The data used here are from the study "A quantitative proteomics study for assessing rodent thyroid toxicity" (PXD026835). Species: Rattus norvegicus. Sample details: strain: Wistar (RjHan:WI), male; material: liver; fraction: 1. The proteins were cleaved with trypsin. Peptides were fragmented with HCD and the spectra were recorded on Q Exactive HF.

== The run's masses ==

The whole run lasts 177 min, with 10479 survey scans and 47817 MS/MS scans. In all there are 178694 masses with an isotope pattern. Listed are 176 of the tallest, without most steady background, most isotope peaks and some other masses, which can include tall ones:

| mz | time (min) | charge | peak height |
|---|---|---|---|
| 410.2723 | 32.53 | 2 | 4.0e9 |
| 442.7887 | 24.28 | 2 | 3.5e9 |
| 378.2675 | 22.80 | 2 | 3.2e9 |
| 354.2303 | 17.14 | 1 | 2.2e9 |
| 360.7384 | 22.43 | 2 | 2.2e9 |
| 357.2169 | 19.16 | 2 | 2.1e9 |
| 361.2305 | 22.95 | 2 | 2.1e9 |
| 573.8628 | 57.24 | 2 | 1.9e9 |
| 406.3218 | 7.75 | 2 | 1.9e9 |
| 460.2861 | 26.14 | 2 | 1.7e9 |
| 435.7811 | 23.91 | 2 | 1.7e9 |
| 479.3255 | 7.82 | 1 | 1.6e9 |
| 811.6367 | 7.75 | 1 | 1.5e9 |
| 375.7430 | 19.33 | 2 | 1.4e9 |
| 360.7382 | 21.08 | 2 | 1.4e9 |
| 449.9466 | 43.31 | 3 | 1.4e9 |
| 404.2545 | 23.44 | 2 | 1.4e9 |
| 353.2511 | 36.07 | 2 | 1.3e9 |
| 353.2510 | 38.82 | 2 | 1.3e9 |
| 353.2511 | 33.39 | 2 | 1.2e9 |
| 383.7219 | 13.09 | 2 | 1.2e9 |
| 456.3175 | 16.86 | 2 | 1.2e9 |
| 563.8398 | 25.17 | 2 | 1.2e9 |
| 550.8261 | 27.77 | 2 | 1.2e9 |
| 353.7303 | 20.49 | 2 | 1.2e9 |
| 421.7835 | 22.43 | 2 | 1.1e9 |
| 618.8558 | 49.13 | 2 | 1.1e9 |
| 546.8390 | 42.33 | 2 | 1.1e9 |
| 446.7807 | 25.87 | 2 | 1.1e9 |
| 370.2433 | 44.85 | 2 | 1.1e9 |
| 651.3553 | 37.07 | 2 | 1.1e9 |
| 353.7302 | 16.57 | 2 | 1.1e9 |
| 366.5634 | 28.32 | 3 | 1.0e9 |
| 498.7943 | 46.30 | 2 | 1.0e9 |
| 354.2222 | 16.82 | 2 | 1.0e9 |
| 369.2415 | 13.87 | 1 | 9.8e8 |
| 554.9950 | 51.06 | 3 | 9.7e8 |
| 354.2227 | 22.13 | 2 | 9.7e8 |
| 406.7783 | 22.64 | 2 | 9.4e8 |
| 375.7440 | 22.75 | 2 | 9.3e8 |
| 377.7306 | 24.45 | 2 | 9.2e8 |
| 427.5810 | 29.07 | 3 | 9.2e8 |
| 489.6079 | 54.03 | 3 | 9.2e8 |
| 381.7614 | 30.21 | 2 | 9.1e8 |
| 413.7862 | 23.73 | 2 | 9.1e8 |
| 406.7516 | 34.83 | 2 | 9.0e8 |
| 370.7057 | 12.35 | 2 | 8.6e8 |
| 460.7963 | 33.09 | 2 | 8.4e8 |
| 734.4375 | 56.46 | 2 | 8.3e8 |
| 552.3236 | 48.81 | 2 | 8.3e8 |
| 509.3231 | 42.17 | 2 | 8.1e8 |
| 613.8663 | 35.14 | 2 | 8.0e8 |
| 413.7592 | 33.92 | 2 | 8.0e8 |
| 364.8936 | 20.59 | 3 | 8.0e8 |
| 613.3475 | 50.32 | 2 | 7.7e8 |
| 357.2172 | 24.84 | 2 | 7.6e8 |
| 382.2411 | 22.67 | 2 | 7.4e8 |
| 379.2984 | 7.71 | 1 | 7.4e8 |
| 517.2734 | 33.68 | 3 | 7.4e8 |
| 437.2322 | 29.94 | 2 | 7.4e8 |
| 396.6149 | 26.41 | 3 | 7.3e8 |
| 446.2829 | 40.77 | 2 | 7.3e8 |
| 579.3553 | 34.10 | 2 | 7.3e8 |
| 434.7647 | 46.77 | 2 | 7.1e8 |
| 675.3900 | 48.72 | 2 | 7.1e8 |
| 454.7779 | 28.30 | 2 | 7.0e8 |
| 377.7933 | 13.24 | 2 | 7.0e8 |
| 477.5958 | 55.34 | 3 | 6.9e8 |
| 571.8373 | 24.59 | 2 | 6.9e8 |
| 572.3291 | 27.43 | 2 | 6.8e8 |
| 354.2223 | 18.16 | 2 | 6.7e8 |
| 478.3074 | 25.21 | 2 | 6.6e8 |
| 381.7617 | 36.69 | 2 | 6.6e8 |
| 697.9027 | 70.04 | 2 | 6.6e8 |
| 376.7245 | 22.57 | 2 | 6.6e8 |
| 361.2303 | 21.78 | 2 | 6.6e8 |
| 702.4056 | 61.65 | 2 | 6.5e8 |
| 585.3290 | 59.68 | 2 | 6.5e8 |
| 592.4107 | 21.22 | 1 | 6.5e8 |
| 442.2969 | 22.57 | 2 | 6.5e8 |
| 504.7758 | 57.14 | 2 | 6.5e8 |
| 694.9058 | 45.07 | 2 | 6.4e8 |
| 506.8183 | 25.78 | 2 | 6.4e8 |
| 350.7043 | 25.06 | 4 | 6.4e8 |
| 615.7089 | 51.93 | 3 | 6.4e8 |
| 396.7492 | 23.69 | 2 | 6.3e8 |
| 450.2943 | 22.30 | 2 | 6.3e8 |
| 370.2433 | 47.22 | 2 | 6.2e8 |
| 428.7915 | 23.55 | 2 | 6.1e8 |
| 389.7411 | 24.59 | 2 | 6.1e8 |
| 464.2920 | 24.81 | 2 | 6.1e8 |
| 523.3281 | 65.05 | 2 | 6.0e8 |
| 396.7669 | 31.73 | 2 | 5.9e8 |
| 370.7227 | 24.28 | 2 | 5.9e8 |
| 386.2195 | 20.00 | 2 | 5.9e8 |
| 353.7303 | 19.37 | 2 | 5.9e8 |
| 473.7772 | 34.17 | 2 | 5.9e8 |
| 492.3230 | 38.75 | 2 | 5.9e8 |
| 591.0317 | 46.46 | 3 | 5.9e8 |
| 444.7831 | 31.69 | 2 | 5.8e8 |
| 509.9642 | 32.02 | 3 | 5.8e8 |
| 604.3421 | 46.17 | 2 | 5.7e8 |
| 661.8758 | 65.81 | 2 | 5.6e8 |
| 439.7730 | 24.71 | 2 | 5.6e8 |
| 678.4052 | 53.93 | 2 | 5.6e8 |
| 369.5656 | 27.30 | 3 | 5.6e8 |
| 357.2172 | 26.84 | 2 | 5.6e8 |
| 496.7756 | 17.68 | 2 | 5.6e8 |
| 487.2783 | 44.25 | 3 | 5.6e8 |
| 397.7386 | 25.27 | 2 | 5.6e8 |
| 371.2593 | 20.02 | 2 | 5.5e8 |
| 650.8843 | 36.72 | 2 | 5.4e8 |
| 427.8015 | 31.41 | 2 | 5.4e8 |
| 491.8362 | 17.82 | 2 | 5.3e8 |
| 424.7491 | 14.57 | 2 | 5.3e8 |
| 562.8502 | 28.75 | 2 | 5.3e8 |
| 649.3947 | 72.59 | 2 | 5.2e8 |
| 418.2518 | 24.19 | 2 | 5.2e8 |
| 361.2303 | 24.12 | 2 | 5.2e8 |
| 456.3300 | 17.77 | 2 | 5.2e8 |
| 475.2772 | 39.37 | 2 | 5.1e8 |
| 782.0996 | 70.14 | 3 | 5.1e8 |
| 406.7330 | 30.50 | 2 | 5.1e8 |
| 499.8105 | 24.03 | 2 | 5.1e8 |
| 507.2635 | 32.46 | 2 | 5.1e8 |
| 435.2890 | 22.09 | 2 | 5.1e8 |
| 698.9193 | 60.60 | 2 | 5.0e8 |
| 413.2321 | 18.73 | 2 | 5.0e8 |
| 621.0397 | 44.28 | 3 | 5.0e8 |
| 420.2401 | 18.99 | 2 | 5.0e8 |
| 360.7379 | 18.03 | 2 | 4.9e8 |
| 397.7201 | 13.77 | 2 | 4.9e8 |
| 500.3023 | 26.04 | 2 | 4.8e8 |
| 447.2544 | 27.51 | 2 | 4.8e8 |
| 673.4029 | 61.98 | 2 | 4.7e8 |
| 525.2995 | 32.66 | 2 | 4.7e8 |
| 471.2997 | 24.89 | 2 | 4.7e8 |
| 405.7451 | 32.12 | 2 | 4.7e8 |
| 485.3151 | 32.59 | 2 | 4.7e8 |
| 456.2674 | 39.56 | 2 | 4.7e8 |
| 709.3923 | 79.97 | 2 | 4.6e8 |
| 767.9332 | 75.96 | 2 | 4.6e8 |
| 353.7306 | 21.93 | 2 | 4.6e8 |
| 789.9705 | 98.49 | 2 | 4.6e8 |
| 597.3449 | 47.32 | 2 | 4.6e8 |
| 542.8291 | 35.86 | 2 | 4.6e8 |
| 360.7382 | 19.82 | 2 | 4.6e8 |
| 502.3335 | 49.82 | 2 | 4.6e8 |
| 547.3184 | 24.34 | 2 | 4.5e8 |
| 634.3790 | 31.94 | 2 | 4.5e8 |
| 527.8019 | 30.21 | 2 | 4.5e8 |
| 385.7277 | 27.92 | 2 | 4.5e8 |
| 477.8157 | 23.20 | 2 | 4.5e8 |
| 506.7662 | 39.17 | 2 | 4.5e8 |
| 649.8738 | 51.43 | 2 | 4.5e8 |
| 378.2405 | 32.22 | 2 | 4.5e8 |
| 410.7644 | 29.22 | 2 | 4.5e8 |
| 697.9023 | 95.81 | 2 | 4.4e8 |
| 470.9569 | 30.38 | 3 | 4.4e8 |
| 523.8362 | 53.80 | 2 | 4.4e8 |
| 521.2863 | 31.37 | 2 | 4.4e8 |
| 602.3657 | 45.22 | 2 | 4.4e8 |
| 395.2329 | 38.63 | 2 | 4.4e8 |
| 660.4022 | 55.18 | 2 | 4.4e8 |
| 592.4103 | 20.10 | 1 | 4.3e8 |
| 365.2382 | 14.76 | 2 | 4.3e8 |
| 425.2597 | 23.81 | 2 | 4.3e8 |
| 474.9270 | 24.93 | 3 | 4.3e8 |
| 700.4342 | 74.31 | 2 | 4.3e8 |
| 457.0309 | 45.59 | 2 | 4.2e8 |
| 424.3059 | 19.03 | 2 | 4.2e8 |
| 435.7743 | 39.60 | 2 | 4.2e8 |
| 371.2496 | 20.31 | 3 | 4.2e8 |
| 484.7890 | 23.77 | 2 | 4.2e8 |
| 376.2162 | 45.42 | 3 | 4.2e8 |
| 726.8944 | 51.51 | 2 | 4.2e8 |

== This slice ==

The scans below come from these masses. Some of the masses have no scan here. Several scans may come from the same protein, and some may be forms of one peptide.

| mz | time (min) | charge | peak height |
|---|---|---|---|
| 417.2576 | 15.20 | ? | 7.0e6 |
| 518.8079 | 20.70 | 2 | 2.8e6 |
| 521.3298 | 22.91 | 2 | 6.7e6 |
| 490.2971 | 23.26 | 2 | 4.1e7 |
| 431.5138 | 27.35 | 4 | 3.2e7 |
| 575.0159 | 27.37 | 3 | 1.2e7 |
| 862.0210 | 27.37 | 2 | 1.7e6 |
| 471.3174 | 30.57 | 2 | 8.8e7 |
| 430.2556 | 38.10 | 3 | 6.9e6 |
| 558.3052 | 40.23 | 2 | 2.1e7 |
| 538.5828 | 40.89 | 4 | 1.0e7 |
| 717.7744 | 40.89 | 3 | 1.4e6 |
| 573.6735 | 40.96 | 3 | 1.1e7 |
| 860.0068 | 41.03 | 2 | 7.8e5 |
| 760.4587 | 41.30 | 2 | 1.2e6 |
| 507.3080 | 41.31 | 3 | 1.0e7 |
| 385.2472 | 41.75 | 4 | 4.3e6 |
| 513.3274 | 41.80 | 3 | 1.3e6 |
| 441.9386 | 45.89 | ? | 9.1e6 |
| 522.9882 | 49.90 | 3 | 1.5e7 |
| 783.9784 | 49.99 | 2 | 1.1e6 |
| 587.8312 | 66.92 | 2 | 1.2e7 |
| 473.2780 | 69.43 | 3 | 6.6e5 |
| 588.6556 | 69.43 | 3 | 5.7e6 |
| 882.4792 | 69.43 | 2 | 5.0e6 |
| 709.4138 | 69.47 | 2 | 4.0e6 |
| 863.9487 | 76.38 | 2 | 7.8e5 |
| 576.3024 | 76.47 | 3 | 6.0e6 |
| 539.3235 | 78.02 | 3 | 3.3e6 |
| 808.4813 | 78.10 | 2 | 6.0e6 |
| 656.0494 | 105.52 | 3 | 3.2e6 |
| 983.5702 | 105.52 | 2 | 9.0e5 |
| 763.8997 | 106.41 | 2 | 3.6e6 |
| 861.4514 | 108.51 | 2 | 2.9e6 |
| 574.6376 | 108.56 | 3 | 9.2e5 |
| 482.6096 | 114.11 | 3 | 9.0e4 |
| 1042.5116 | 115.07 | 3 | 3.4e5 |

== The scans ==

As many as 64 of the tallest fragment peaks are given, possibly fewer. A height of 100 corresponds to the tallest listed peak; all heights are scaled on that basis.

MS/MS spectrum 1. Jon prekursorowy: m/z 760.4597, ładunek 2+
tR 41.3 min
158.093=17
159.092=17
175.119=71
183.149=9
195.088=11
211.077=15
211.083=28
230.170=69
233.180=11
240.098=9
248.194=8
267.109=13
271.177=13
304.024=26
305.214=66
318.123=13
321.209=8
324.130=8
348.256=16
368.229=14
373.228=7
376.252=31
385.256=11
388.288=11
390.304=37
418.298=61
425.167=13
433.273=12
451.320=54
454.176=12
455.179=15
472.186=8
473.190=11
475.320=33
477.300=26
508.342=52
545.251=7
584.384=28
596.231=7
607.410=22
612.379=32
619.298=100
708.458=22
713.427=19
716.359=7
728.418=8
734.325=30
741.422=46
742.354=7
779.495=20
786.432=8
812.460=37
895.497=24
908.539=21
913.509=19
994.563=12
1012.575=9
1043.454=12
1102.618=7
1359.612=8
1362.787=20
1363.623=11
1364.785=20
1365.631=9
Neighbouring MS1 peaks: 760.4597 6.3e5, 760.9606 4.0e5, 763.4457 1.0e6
Candidate: [TMTpro]-LGHEATVGK[TMTpro] 99%
Peak assignments: tag ion (305.214), internal GHE (324.130), a1 (390.304), b1 (418.298), y1 (451.320), b2 (475.320), y2 (508.342), a3 (584.384), y3 (607.410), b3 (612.379), y4 (708.458), a4 (713.427), b4 (741.422), y5 (779.495), b5 (812.460), b6-H2O (895.497), y6 (908.539), b6 (913.509), b7-H2O (994.563), b7 (1012.575), y8 (1102.618)

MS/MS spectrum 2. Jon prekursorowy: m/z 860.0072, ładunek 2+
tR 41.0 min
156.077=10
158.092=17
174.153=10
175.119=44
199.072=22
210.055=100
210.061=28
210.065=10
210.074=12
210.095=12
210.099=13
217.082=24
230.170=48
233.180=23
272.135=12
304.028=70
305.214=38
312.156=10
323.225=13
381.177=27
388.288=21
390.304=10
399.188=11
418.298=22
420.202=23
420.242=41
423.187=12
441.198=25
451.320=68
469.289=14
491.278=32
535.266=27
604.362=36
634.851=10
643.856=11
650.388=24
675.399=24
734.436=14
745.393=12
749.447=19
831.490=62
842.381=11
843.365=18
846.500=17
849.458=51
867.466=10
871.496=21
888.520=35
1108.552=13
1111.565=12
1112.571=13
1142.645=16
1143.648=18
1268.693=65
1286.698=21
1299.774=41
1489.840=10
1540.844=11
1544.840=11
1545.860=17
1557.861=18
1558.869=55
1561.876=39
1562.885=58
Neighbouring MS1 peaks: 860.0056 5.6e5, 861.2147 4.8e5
Candidate: [TMTpro]-DAIAGRPPADK[TMTpro] 99%
Peak assignments: tag ion (305.214), internal PPAD (381.177), b1 (420.242), y1 (451.320), b2 (491.278), b3 (604.362), b10^2 (634.851), y10^2 (650.388), b4 (675.399), y4 (734.436), y5 (831.490), b6-NH3 (871.496), b6 (888.520), b10 (1268.693), y10 (1299.774)

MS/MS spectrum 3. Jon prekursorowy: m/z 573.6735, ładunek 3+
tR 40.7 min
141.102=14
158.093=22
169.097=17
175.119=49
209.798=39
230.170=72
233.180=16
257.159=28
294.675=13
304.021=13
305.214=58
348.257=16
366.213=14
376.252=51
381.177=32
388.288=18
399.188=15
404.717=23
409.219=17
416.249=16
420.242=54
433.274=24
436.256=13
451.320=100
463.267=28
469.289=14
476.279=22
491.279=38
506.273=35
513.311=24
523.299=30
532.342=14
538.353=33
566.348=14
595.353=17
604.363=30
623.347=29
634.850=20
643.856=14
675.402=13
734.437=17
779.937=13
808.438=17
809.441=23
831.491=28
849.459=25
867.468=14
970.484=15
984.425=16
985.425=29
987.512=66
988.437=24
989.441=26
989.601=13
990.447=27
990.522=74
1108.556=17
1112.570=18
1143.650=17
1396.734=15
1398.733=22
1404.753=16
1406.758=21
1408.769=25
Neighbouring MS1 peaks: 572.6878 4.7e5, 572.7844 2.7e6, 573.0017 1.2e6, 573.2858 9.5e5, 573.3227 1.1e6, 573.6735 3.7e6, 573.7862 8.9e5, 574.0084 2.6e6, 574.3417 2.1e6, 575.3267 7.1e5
Same neutral mass as scan 2, at another charge and at about the same time. Shared peaks include that scan's b1, b2, b3, b4, b10^2, y1, y4 and y5.
Candidate: [TMTpro]-DAIAGRPPADK[TMTpro] 99%
Peak assignments: tag ion (305.214), internal PPAD (381.177), y5^2 (416.249), b1 (420.242), b6-NH3^2 (436.256), y1 (451.320), b2 (491.279), y2 (566.348), b3 (604.363), b10^2 (634.850), b4 (675.402), y4 (734.437), y5 (831.491)

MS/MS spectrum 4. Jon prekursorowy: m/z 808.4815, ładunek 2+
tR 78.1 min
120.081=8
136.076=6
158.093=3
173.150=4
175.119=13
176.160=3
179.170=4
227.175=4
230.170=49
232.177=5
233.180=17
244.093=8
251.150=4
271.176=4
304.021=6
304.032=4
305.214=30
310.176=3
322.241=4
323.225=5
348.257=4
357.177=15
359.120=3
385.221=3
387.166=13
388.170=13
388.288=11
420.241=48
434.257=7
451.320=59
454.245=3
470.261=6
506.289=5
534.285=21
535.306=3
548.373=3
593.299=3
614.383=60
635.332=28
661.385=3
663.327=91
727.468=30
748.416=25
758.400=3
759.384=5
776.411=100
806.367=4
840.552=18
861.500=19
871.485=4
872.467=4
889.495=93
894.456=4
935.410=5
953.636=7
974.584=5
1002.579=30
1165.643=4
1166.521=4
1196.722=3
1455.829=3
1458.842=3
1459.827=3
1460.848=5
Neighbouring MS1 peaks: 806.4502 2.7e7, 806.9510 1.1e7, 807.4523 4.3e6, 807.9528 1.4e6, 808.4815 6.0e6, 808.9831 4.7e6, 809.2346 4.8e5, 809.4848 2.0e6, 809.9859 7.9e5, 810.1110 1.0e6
Candidate: [TMTpro]-DNELLIYK[TMTpro] 99%
Peak assignments: imm Y (136.076), internal LL (227.175), internal NE (244.093), tag ion (305.214), internal NEL (357.177), b1 (420.241), y1 (451.320), internal NELL (470.261), a2 (506.289), b2 (534.285), y2 (614.383), a3 (635.332), b3 (663.327), y3 (727.468), a4 (748.416), b4-H2O (758.400), b4-NH3 (759.384), b4 (776.411), y4 (840.552), a5 (861.500), b5-H2O (871.485), b5-NH3 (872.467), b5 (889.495), y5 (953.636), a6 (974.584), b6 (1002.579), b7 (1165.643), y7 (1196.722)

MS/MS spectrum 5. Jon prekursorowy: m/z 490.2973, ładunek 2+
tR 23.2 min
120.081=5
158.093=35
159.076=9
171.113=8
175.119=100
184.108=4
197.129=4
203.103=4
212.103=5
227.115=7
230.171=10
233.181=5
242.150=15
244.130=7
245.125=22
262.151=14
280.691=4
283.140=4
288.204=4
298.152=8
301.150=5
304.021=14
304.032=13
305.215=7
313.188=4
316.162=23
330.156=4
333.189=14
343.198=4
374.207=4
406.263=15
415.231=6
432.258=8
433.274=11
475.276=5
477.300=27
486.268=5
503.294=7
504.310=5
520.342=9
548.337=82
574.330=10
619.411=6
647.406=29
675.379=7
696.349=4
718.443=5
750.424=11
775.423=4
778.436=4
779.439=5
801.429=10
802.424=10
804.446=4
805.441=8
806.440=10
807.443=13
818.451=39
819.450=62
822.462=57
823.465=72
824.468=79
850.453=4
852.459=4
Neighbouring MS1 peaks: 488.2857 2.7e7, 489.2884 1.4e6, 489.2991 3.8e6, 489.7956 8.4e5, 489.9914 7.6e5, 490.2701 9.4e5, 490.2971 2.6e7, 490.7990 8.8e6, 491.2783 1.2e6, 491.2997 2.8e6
Candidate: [TMTpro]-TAAVASR 99%
Peak assignments: y1-NH3 (158.093), internal AS (159.076), internal AV (171.113), y1 (175.119), internal AAV (242.150), y2-NH3 (245.125), y2 (262.151), tag ion (305.215), internal AAVA (313.188), y3-NH3 (316.162), y3 (333.189), b1 (406.263), y4-NH3 (415.231), y4 (432.258), b2 (477.300), y5-NH3 (486.268), y5 (503.294), a3 (520.342), b3 (548.337), y6 (574.330), a4 (619.411), b4 (647.406), b5 (718.443)

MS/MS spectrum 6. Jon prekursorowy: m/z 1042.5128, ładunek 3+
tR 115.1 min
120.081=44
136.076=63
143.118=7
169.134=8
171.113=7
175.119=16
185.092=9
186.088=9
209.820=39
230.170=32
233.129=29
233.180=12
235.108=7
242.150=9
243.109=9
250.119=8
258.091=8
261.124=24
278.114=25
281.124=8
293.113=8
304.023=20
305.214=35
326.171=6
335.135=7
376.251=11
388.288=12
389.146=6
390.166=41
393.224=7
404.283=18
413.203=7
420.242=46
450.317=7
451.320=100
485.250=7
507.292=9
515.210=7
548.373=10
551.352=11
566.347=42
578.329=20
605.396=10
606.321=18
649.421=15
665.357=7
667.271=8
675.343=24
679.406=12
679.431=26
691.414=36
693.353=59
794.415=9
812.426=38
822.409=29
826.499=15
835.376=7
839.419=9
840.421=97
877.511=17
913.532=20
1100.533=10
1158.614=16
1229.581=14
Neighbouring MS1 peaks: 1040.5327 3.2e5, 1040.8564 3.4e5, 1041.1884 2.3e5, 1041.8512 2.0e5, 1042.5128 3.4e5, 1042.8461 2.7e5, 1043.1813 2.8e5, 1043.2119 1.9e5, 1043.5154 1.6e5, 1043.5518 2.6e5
Candidate: [TMTpro]-DWSFPYEYNYGLQGGMSFLDK[TMTpro] 99%
Peak assignments: imm F (120.081), imm Y (136.076), internal GL-CO (143.118), internal GL (171.113), internal QG (186.088), internal PY-CO (233.129), internal SF (235.108), internal LQ (242.150), internal QGG (243.109), internal YN-CO (250.119), internal PY (261.124), internal YN (278.114), internal YE (293.113), tag ion (305.214), internal NYG (335.135), internal PYE (390.166), b1 (420.242), y1 (451.320), y2 (566.347), a2 (578.329), b2 (606.321), a3 (665.357), internal PYEYN (667.271), b3-H2O (675.343), y3 (679.431), b3 (693.353), a4 (812.426), b4-H2O (822.409), y4 (826.499), b4 (840.421), y5 (913.532), b6 (1100.533), y8 (1158.614), b7 (1229.581)

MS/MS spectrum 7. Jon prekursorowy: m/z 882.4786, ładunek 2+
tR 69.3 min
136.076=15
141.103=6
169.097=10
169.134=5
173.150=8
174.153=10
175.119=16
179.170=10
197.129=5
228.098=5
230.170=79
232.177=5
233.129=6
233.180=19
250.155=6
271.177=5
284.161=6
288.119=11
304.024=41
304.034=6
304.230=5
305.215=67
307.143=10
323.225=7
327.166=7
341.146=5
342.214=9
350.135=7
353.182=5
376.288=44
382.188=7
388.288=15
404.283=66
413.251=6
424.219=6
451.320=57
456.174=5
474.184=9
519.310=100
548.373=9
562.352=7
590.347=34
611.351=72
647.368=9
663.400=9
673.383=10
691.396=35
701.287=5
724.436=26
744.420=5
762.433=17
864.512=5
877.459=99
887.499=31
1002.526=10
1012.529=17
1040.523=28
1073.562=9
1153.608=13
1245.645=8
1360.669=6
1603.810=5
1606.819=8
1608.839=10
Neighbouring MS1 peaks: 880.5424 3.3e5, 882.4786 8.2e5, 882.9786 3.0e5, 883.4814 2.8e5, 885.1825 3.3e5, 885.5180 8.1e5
Candidate: [TMTpro]-VDATADYIC[Carbamidomethyl]K[TMTpro] 99%
Peak assignments: imm Y (136.076), internal DAT (288.119), tag ion (305.215), internal ADY (350.135), a1 (376.288), b1 (404.283), y1 (451.320), b2 (519.310), a3 (562.352), b3 (590.347), y2 (611.351), a4 (663.400), b4-H2O (673.383), b4 (691.396), y3 (724.436), b5-H2O (744.420), b5 (762.433), b6 (877.459), y4 (887.499), y5 (1002.526), a7 (1012.529), b7 (1040.523), y6 (1073.562), b8 (1153.608), y8 (1245.645), y9 (1360.669)

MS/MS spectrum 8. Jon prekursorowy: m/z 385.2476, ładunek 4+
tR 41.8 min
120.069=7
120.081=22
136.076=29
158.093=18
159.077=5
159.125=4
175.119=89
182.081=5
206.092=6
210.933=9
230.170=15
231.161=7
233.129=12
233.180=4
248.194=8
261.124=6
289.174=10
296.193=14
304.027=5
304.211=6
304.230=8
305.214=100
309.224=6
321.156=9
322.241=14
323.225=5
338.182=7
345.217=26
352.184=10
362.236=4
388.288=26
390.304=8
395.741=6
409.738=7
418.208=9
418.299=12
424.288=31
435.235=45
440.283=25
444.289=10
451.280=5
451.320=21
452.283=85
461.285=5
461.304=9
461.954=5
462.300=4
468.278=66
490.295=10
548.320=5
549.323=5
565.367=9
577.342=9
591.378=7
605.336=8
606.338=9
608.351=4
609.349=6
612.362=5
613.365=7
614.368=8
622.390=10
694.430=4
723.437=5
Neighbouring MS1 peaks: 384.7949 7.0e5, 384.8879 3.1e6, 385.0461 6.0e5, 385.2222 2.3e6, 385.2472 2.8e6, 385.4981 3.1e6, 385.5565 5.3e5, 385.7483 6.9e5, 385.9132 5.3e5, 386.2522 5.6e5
Candidate: [TMTpro]-RLDELK[TMTpro]R 99%
Peak assignments: y1-NH3 (158.093), y1 (175.119), b1^2 (231.161), y2^2 (304.211), tag ion (305.214), b3^2 (345.217), b4^2 (409.738)

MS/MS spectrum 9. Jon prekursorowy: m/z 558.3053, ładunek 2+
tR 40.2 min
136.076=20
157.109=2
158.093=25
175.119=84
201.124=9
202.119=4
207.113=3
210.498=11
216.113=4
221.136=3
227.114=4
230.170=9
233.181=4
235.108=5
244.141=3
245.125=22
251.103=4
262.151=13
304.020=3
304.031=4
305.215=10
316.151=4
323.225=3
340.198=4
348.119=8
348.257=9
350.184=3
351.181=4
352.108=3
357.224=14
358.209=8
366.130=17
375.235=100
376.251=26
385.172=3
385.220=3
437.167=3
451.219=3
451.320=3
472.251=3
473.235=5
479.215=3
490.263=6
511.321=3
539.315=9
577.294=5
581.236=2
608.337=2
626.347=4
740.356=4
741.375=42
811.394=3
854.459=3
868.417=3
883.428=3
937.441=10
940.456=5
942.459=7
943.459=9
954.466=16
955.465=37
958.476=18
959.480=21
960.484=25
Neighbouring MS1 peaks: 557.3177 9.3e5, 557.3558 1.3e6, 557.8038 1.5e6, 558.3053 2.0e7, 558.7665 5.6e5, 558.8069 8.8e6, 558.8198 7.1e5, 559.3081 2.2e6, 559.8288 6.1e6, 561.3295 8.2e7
Candidate: [TMTpro]-AYSDLSR 99%
Peak assignments: imm Y (136.076), y1-H2O (157.109), y1-NH3 (158.093), y1 (175.119), internal LS (201.124), y2-H2O (244.141), y2-NH3 (245.125), internal YS (251.103), y2 (262.151), tag ion (305.215), internal SDL (316.151), internal YSD-H2O (348.119), a1 (348.257), y3-H2O (357.224), y3-NH3 (358.209), internal YSD (366.130), y3 (375.235), b1 (376.251), y4-H2O (472.251), y4-NH3 (473.235), internal YSDL (479.215), y4 (490.263), a2 (511.321), b2 (539.315), y5 (577.294), b3-H2O (608.337), b3 (626.347), y6 (740.356), b4 (741.375), b5 (854.459)

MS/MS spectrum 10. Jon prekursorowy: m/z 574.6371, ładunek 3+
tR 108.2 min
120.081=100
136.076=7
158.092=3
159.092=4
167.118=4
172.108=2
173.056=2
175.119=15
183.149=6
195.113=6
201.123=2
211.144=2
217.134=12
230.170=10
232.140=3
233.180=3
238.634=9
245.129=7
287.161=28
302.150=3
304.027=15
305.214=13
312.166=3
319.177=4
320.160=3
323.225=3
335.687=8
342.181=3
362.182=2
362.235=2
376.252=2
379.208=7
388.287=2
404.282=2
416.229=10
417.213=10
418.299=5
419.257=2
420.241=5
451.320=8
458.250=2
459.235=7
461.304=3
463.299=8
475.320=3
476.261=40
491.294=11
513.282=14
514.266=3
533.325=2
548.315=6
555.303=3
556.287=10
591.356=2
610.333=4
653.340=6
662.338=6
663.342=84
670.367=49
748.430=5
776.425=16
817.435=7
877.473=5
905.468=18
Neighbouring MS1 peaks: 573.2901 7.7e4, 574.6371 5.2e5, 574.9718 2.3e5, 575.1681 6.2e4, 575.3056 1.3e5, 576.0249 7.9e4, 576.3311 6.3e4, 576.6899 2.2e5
Candidate: [TMTpro]-WGDIEFPPPFGR 99%
Peak assignments: imm F (120.081), y1-NH3 (158.092), imm W (159.092), internal PP-CO (167.118), internal GD (173.056), y1 (175.119), internal PP (195.113), internal FP-CO (217.134), y2 (232.140), y4^2 (238.634), internal FP (245.129), y5^2 (287.161), internal PFG (302.150), tag ion (305.214), y6^2 (335.687), internal FPP (342.181), y3-NH3 (362.182), y3 (379.208), y4-H2O (458.250), y4-NH3 (459.235), a1 (463.299), y4 (476.261), b1 (491.294), b2 (548.315), y5-NH3 (556.287), y6-NH3 (653.340), b3 (663.342), y6 (670.367), a4 (748.430), b4 (776.425), y7 (817.435), a5 (877.473), b5 (905.468)

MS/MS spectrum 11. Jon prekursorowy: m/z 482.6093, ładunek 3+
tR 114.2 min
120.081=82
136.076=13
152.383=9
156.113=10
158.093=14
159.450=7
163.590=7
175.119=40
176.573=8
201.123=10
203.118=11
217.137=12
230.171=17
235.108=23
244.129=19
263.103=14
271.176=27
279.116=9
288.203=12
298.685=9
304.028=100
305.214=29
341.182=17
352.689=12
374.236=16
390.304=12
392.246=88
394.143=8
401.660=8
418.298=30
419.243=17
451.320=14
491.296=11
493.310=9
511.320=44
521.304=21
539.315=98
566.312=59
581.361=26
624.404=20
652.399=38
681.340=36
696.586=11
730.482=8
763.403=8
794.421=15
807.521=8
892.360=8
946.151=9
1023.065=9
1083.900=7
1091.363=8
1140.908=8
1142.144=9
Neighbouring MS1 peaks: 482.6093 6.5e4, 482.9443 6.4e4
Candidate: [TMTpro]-SFILDFMLR 70%; [TMTpro]-SFLLDFMLR 30%
Leucine and isoleucine cannot be told apart here.
Peak assignments for the leading candidate: imm F (120.081), y1-NH3 (158.093), y1 (175.119), internal DF-CO (235.108), internal DF (263.103), y2-NH3 (271.176), internal FM (279.116), y2 (288.203), tag ion (305.214), b1 (392.246), internal DFM (394.143), y3 (419.243), a2 (511.320), b2-H2O (521.304), b2 (539.315), y4 (566.312), a3 (624.404), b3 (652.399), y5 (681.340), y6 (794.421)

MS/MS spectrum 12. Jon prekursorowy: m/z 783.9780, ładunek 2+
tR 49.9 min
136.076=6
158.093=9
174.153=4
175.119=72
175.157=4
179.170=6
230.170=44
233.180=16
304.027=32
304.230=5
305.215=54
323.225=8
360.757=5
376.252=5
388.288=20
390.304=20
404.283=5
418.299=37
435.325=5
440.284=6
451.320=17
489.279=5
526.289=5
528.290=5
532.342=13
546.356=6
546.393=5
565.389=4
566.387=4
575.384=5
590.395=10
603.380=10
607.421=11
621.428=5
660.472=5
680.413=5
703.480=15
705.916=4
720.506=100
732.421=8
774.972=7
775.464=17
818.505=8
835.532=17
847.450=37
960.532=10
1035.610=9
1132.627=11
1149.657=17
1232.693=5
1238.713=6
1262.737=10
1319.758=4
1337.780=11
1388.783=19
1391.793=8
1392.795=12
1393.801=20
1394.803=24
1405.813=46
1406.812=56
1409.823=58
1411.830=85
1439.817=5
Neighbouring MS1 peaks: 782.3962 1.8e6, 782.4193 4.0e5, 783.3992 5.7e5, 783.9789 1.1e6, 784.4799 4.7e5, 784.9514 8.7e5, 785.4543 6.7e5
Candidate: [TMTpro]-LNAEDIK[TMTpro]R 99%
Peak assignments: y1-NH3 (158.093), y1 (175.119), tag ion (305.215), a1 (390.304), b1 (418.299), b2 (532.342), a3 (575.384), y2-NH3 (590.395), b3 (603.380), y2 (607.421), y3-NH3 (703.480), y3 (720.506), b4 (732.421), precursor-H2O^2 (774.972), precursor-NH3^2 (775.464), y4-NH3 (818.505), y4 (835.532), b5 (847.450), b6 (960.532), y6 (1035.610), y7-NH3 (1132.627), y7 (1149.657)

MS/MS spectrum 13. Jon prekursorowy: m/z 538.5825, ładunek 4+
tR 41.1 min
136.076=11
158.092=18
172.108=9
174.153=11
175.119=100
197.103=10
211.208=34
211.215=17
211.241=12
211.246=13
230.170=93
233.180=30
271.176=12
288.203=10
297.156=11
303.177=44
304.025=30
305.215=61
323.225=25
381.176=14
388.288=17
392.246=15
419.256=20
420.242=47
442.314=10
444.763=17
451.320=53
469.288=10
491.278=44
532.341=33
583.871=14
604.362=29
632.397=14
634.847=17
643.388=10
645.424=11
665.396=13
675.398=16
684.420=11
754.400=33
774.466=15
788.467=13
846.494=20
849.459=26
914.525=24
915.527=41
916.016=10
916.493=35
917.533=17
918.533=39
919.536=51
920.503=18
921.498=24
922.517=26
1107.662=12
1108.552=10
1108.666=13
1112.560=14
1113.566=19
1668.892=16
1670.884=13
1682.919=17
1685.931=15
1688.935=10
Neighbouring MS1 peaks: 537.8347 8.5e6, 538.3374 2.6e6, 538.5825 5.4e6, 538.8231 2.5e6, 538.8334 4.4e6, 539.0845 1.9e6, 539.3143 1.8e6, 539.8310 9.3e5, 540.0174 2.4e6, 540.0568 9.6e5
Relative to scan 2, the neutral mass is about 432.30 Da heavier. The peaks in common include scan 2's b1, b2, b3, b4, b10^2 and y1.
Candidate: [TMTpro]-DAIAGRPPADK[TMTpro]K[TMTpro] 99%
Peak assignments: tag ion (305.215), a1 (392.246), b1 (420.242), y2^2 (442.314), b6^2 (444.763), y1 (451.320), b2 (491.278), y5^2 (583.871), b3 (604.362), y6^2 (632.397), b10^2 (634.847), b4 (675.398)

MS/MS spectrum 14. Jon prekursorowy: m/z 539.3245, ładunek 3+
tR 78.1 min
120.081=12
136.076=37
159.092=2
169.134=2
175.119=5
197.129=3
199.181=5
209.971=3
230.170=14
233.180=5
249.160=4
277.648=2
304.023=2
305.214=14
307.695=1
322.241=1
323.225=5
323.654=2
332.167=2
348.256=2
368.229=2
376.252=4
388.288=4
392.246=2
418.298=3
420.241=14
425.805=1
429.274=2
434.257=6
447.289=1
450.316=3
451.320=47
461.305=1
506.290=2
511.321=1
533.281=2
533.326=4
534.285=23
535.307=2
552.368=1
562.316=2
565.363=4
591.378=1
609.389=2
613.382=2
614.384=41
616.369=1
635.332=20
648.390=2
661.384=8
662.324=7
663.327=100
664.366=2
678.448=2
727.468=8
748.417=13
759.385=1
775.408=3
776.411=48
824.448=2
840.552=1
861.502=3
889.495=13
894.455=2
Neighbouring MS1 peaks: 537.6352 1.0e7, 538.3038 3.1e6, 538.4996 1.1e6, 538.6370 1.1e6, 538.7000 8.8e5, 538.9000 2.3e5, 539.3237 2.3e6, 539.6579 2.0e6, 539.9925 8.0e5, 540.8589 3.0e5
Same neutral mass as scan 4, in a different charge state and at about the same time. The peaks in common include scan 4's b2, b3, b4, b5, y1, y2, y3 and y4.
Candidate: [TMTpro]-DNELLIYK[TMTpro] 99%
Peak assignments: imm Y (136.076), tag ion (305.214), y2^2 (307.695), a1 (392.246), b1 (420.241), y1 (451.320), a2 (506.290), b2 (534.285), y2 (614.384), a3 (635.332), b3 (663.327), y3 (727.468), a4 (748.417), b4-NH3 (759.385), b4 (776.411), y4 (840.552), a5 (861.502), b5 (889.495)

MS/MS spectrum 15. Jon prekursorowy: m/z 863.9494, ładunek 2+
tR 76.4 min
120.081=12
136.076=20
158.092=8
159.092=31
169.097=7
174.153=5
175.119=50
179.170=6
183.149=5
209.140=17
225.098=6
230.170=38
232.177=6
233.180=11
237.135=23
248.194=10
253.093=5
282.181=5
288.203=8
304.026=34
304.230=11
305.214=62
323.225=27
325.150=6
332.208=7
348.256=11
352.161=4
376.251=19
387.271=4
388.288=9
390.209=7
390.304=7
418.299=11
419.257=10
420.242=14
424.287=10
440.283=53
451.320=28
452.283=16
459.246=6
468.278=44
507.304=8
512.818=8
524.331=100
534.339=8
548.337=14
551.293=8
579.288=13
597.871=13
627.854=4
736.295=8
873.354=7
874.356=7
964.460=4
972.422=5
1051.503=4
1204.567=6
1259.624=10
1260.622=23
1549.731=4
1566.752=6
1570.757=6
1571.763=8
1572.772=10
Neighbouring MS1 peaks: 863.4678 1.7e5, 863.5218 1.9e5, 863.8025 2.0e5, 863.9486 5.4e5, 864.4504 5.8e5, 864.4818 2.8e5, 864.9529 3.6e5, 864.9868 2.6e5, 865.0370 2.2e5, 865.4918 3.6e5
Candidate: [TMTpro]-YPGSTFMDHVLR 99%
Peak assignments: imm F (120.081), imm Y (136.076), y1-NH3 (158.092), y1 (175.119), y2 (288.203), tag ion (305.214), internal DHV (352.161), y3 (387.271), a1 (440.283), b1 (468.278), y4-NH3 (507.304), y4 (524.331), y11 (1259.624)

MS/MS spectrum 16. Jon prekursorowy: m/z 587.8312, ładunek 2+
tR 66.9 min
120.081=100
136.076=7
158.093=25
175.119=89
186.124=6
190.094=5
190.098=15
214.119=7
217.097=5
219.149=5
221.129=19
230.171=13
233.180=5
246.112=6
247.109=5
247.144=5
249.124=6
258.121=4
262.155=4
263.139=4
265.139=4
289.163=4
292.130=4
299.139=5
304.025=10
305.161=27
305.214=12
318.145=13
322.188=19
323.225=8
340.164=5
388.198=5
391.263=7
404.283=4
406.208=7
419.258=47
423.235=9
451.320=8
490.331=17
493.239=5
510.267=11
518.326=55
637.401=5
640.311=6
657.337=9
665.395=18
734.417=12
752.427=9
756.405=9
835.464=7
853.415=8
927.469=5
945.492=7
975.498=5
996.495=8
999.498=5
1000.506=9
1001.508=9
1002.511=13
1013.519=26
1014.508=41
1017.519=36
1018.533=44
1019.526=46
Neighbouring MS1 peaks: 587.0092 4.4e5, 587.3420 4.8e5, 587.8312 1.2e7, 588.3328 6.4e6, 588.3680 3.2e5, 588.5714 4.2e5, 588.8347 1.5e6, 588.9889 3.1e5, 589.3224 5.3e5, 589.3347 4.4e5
Candidate: [TMTpro]-NVFSTFR 99%
Peak assignments: imm F (120.081), y1-NH3 (158.093), y1 (175.119), internal VF-CO (219.149), internal TF-CO (221.129), internal VF (247.144), internal TF (249.124), y2-NH3 (305.161), tag ion (305.214), y2 (322.188), a1 (391.263), y3-NH3 (406.208), b1 (419.258), y3 (423.235), a2 (490.331), y4-NH3 (493.239), y4 (510.267), b2 (518.326), a3 (637.401), y5-NH3 (640.311), y5 (657.337), b3 (665.395), b4-H2O (734.417), b4 (752.427), y6 (756.405), b5-H2O (835.464)

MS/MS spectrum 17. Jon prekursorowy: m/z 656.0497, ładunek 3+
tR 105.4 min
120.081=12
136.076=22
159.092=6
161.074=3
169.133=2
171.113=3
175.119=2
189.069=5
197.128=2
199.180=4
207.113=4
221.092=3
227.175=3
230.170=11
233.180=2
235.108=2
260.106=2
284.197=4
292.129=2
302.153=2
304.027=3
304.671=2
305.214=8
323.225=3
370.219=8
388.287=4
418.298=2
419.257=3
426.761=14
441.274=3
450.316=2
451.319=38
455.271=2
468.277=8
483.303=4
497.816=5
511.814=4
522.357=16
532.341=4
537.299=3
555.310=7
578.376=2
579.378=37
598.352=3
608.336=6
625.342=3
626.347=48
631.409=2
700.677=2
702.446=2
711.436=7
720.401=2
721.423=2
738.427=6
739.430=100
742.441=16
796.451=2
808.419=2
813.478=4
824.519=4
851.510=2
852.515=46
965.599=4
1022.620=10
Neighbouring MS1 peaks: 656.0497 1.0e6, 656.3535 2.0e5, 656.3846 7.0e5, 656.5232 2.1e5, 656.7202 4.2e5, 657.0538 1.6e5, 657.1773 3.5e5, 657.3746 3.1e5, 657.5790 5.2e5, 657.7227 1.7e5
Candidate: [TMTpro]-YSALILGMAYGAK[TMTpro] 99%
Peak assignments: imm Y (136.076), internal GM-CO (161.074), internal LG (171.113), internal GM (189.069), internal LI-CO (199.180), internal AY-CO (207.113), internal YG (221.092), internal LI (227.175), internal AY (235.108), internal GMA (260.106), internal ILG (284.197), internal AYG (292.129), internal LGM (302.153), tag ion (305.214), y1 (451.319), b1 (468.277), y2 (522.357), b2-H2O (537.299), b2 (555.310), y3 (579.378), a3 (598.352), b3-H2O (608.336), b3 (626.347), a4 (711.436), b4-H2O (721.423), b4 (739.430), y4 (742.441), y5-NH3 (796.451), y5 (813.478), a5 (824.519), b5 (852.515), b6 (965.599), b7 (1022.620)

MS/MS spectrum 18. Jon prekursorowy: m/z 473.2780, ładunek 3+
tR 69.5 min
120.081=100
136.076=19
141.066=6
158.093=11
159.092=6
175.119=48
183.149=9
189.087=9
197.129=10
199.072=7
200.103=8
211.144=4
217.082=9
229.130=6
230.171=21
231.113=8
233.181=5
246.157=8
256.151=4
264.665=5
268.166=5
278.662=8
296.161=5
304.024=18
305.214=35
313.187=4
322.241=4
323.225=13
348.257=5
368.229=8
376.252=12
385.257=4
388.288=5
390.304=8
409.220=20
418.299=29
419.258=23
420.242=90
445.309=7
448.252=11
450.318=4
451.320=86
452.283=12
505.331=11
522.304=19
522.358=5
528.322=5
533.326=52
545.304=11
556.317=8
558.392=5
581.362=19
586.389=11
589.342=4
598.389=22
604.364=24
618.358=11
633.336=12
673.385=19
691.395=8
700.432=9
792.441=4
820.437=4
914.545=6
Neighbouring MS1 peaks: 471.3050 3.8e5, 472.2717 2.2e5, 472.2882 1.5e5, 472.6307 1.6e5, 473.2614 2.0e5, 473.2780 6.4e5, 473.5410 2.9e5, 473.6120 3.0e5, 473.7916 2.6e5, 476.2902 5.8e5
Candidate: [TMTpro]-DIASEFK[TMTpro] 99%
Peak assignments: imm F (120.081), internal SE-CO (189.087), internal SE-H2O (199.072), internal SE (217.082), tag ion (305.214), b1 (420.242), y1 (451.320), a2 (505.331), b2 (533.326), y2-NH3 (581.362), y2 (598.389), b3 (604.364), b4-H2O (673.385), b4 (691.395), a5 (792.441), b5 (820.437)

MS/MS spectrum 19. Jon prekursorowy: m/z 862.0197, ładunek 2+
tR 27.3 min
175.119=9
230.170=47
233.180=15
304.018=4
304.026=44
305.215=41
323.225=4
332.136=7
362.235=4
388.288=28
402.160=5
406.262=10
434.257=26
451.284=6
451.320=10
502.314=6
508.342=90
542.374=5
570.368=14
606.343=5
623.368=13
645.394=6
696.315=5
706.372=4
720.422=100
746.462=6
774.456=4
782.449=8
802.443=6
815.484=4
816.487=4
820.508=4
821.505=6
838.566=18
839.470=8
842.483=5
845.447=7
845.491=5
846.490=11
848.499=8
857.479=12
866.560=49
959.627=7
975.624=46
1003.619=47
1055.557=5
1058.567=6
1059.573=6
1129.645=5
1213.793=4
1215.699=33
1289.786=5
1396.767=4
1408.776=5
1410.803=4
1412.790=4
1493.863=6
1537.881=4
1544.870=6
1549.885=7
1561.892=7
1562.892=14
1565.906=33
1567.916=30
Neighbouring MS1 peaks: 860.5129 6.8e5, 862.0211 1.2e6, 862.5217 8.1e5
Candidate: [TMTpro]-EK[TMTpro]HPDGK[TMTpro] 99%
Peak assignments: tag ion (305.215), a1 (406.262), b1 (434.257), y1 (451.320), y2 (508.342), internal K[TMTpro]H-CO (542.374), internal K[TMTpro]H (570.368), y3-NH3 (606.343), y3 (623.368), y6^2 (645.394), y4 (720.422), internal K[TMTpro]HPD (782.449), a2 (838.566), y5-H2O (839.470), y5 (857.479), b2 (866.560), a3 (975.624), b3 (1003.619), b5 (1215.699), y6 (1289.786)

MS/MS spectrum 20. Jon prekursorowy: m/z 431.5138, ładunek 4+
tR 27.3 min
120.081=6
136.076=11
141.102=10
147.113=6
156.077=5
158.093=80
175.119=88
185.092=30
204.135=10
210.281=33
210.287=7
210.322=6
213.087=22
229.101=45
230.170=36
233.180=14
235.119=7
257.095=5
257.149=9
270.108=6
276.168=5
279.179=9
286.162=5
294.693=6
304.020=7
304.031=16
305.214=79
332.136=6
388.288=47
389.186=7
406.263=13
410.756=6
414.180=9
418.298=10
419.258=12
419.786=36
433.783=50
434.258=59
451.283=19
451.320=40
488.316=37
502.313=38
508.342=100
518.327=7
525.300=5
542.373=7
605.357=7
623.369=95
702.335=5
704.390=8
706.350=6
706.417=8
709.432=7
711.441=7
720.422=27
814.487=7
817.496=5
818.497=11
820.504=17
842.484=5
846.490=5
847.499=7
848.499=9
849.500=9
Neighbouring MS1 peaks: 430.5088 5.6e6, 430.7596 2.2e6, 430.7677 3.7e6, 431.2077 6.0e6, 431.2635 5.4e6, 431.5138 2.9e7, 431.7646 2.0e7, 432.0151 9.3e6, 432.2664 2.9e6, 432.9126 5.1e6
Same neutral mass as scan 19, in a different charge state and at about the same time. The peaks in common include scan 19's b1, y1, y2, y3 and y4.
Candidate: [TMTpro]-EK[TMTpro]HPDGK[TMTpro] 99%
Peak assignments: internal PDG (270.108), tag ion (305.214), a1 (406.263), b2^2 (433.783), b1 (434.258), y1 (451.320), b3^2 (502.313), y2 (508.342), y3-H2O (605.357), y3 (623.369), y4 (720.422)

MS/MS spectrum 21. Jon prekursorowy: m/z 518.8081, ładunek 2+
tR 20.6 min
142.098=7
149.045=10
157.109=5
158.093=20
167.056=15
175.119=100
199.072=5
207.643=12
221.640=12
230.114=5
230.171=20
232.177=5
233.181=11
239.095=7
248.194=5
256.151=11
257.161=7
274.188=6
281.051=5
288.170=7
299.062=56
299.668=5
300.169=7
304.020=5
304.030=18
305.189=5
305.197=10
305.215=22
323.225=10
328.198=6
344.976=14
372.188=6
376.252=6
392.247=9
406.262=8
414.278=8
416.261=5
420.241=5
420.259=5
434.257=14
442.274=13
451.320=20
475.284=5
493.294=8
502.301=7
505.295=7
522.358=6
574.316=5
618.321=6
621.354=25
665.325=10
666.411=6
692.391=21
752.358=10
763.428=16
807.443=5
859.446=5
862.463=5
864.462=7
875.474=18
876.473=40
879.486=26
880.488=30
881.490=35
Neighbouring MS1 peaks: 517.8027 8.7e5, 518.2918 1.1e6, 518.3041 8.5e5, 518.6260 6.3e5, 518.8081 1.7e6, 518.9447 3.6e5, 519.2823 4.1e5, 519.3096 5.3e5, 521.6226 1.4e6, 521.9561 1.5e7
Candidate: [TMTpro]-STQAAVR 99%
Peak assignments: y1-H2O (157.109), y1-NH3 (158.093), y1 (175.119), y2-NH3 (257.161), y2 (274.188), tag ion (305.215), y3-NH3 (328.198), internal TQAA (372.188), b1 (392.247), y4 (416.261), b2-H2O (475.284), b2 (493.294), b3 (621.354), b4 (692.391), b5 (763.428)

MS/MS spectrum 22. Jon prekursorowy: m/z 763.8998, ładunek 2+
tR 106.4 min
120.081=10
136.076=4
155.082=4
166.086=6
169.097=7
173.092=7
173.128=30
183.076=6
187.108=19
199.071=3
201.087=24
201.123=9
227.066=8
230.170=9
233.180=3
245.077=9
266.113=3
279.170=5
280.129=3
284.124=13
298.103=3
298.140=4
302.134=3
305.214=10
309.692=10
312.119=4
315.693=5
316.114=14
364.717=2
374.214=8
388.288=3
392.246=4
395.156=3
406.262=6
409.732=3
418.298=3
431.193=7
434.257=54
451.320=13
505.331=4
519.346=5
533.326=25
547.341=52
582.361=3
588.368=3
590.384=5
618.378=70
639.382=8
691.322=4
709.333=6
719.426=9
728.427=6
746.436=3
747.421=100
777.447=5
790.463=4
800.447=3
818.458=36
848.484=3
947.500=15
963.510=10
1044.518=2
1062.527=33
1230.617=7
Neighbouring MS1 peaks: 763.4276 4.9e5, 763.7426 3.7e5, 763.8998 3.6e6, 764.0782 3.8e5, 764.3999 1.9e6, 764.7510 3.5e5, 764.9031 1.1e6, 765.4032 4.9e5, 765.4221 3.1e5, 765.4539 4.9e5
Candidate: [TMTpro]-ELAEAEDVSIF 99%
Peak assignments: imm F (120.081), y1 (166.086), internal VS-H2O (169.097), internal AE-CO (173.092), internal SI-CO (173.128), internal AE-H2O (183.076), internal VS (187.108), internal AE (201.087), internal SI (201.123), internal ED-H2O (227.066), internal ED (245.077), y2 (279.170), internal DVS-H2O (284.124), internal AED-H2O (298.103), internal DVS (302.134), tag ion (305.214), internal AED (316.114), a1 (406.262), b1 (434.257), a2 (519.346), b2 (547.341), a3 (590.384), b3 (618.378), a4 (719.426), b4 (747.421), a5 (790.463), b5-H2O (800.447), b5 (818.458), b6 (947.500), b7-H2O (1044.518), b7 (1062.527), b9-H2O (1230.617)

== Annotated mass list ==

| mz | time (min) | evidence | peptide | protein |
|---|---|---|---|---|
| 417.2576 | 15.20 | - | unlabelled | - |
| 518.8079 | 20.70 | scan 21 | [TMTpro]-STQAAVR | Atl3 |
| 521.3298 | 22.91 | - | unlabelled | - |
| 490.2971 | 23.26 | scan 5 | [TMTpro]-TAAVASR | Atl3 |
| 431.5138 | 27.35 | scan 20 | [TMTpro]-EK[TMTpro]HPDGK[TMTpro] | Acly |
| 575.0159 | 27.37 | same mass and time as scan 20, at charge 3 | [TMTpro]-EK[TMTpro]HPDGK[TMTpro] | Acly |
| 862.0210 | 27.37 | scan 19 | [TMTpro]-EK[TMTpro]HPDGK[TMTpro] | Acly |
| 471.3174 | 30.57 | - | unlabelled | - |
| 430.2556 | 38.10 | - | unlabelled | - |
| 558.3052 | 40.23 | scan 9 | [TMTpro]-AYSDLSR | Apcs |
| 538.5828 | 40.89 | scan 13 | [TMTpro]-DAIAGRPPADK[TMTpro]K[TMTpro] | Atl3 |
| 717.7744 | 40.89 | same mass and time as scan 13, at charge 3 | [TMTpro]-DAIAGRPPADK[TMTpro]K[TMTpro] | Atl3 |
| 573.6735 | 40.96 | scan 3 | [TMTpro]-DAIAGRPPADK[TMTpro] | Atl3 |
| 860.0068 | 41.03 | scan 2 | [TMTpro]-DAIAGRPPADK[TMTpro] | Atl3 |
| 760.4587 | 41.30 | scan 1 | [TMTpro]-LGHEATVGK[TMTpro] | Acly |
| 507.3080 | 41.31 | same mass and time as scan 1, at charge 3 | [TMTpro]-LGHEATVGK[TMTpro] | Acly |
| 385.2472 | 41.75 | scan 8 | [TMTpro]-RLDELK[TMTpro]R | Atp5me (or a close relative) |
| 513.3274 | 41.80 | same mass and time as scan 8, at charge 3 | [TMTpro]-RLDELK[TMTpro]R | Atp5me (or a close relative) |
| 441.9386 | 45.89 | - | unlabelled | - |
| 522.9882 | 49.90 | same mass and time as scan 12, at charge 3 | [TMTpro]-LNAEDIK[TMTpro]R | Acly |
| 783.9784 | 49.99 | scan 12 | [TMTpro]-LNAEDIK[TMTpro]R | Acly |
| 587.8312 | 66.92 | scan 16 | [TMTpro]-NVFSTFR | Atl3 |
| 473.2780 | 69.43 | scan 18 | [TMTpro]-DIASEFK[TMTpro] | a variant or close relative of Atl3 |
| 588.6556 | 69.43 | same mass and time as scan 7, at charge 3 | [TMTpro]-VDATADYIC[Carbamidomethyl]K[TMTpro] | Acly |
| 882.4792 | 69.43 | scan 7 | [TMTpro]-VDATADYIC[Carbamidomethyl]K[TMTpro] | Acly |
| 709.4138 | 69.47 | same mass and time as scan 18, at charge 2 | [TMTpro]-DIASEFK[TMTpro] | a variant or close relative of Atl3 |
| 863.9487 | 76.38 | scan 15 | [TMTpro]-YPGSTFMDHVLR | Acly |
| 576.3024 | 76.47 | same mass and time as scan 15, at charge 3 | [TMTpro]-YPGSTFMDHVLR | Acly |
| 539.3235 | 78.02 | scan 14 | [TMTpro]-DNELLIYK[TMTpro] | Apcs |
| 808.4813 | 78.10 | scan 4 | [TMTpro]-DNELLIYK[TMTpro] | Apcs |
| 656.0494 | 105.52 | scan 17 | [TMTpro]-YSALILGMAYGAK[TMTpro] | Atp5me |
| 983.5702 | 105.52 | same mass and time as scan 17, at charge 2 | [TMTpro]-YSALILGMAYGAK[TMTpro] | Atp5me |
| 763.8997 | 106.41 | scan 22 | [TMTpro]-ELAEAEDVSIF | Atp5me |
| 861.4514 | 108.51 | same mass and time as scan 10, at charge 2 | [TMTpro]-WGDIEFPPPFGR | Acly |
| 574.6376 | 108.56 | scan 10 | [TMTpro]-WGDIEFPPPFGR | Acly |
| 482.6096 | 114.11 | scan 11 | [TMTpro]-SFILDFMLR (I or L uncertain) | Atl3 |
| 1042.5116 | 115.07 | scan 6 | [TMTpro]-DWSFPYEYNYGLQGGMSFLDK[TMTpro] | Atl3 |

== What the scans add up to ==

- Scans 1, 7, 10, 12, 15, 19 and 20: 6 peptides of ATP-citrate synthase (Acly, P16638). These scans cover residues 89-97, 160-167, 221-230, 233-244, 330-336 and 691-702 of its 1100 residues.
- Scans 2, 3, 5, 6, 11, 13, 16, 18 and 21: 8 peptides of Atlastin-3 (Atl3, Q0ZHH6) or of its close relatives.
- Scans 4, 9 and 14: 2 peptides of Serum amyloid P-component (Apcs, P23680). These scans cover residues 59-65 and 78-85 of its 228 residues.
- Scans 8, 17 and 22: 3 peptides of ATP synthase F(0) complex subunit e, mitochondrial (Atp5me, P29419). These scans cover residues 16-28, 50-56 and 60-70 of its 71 residues. 1 of the peptides could also come from a close relative.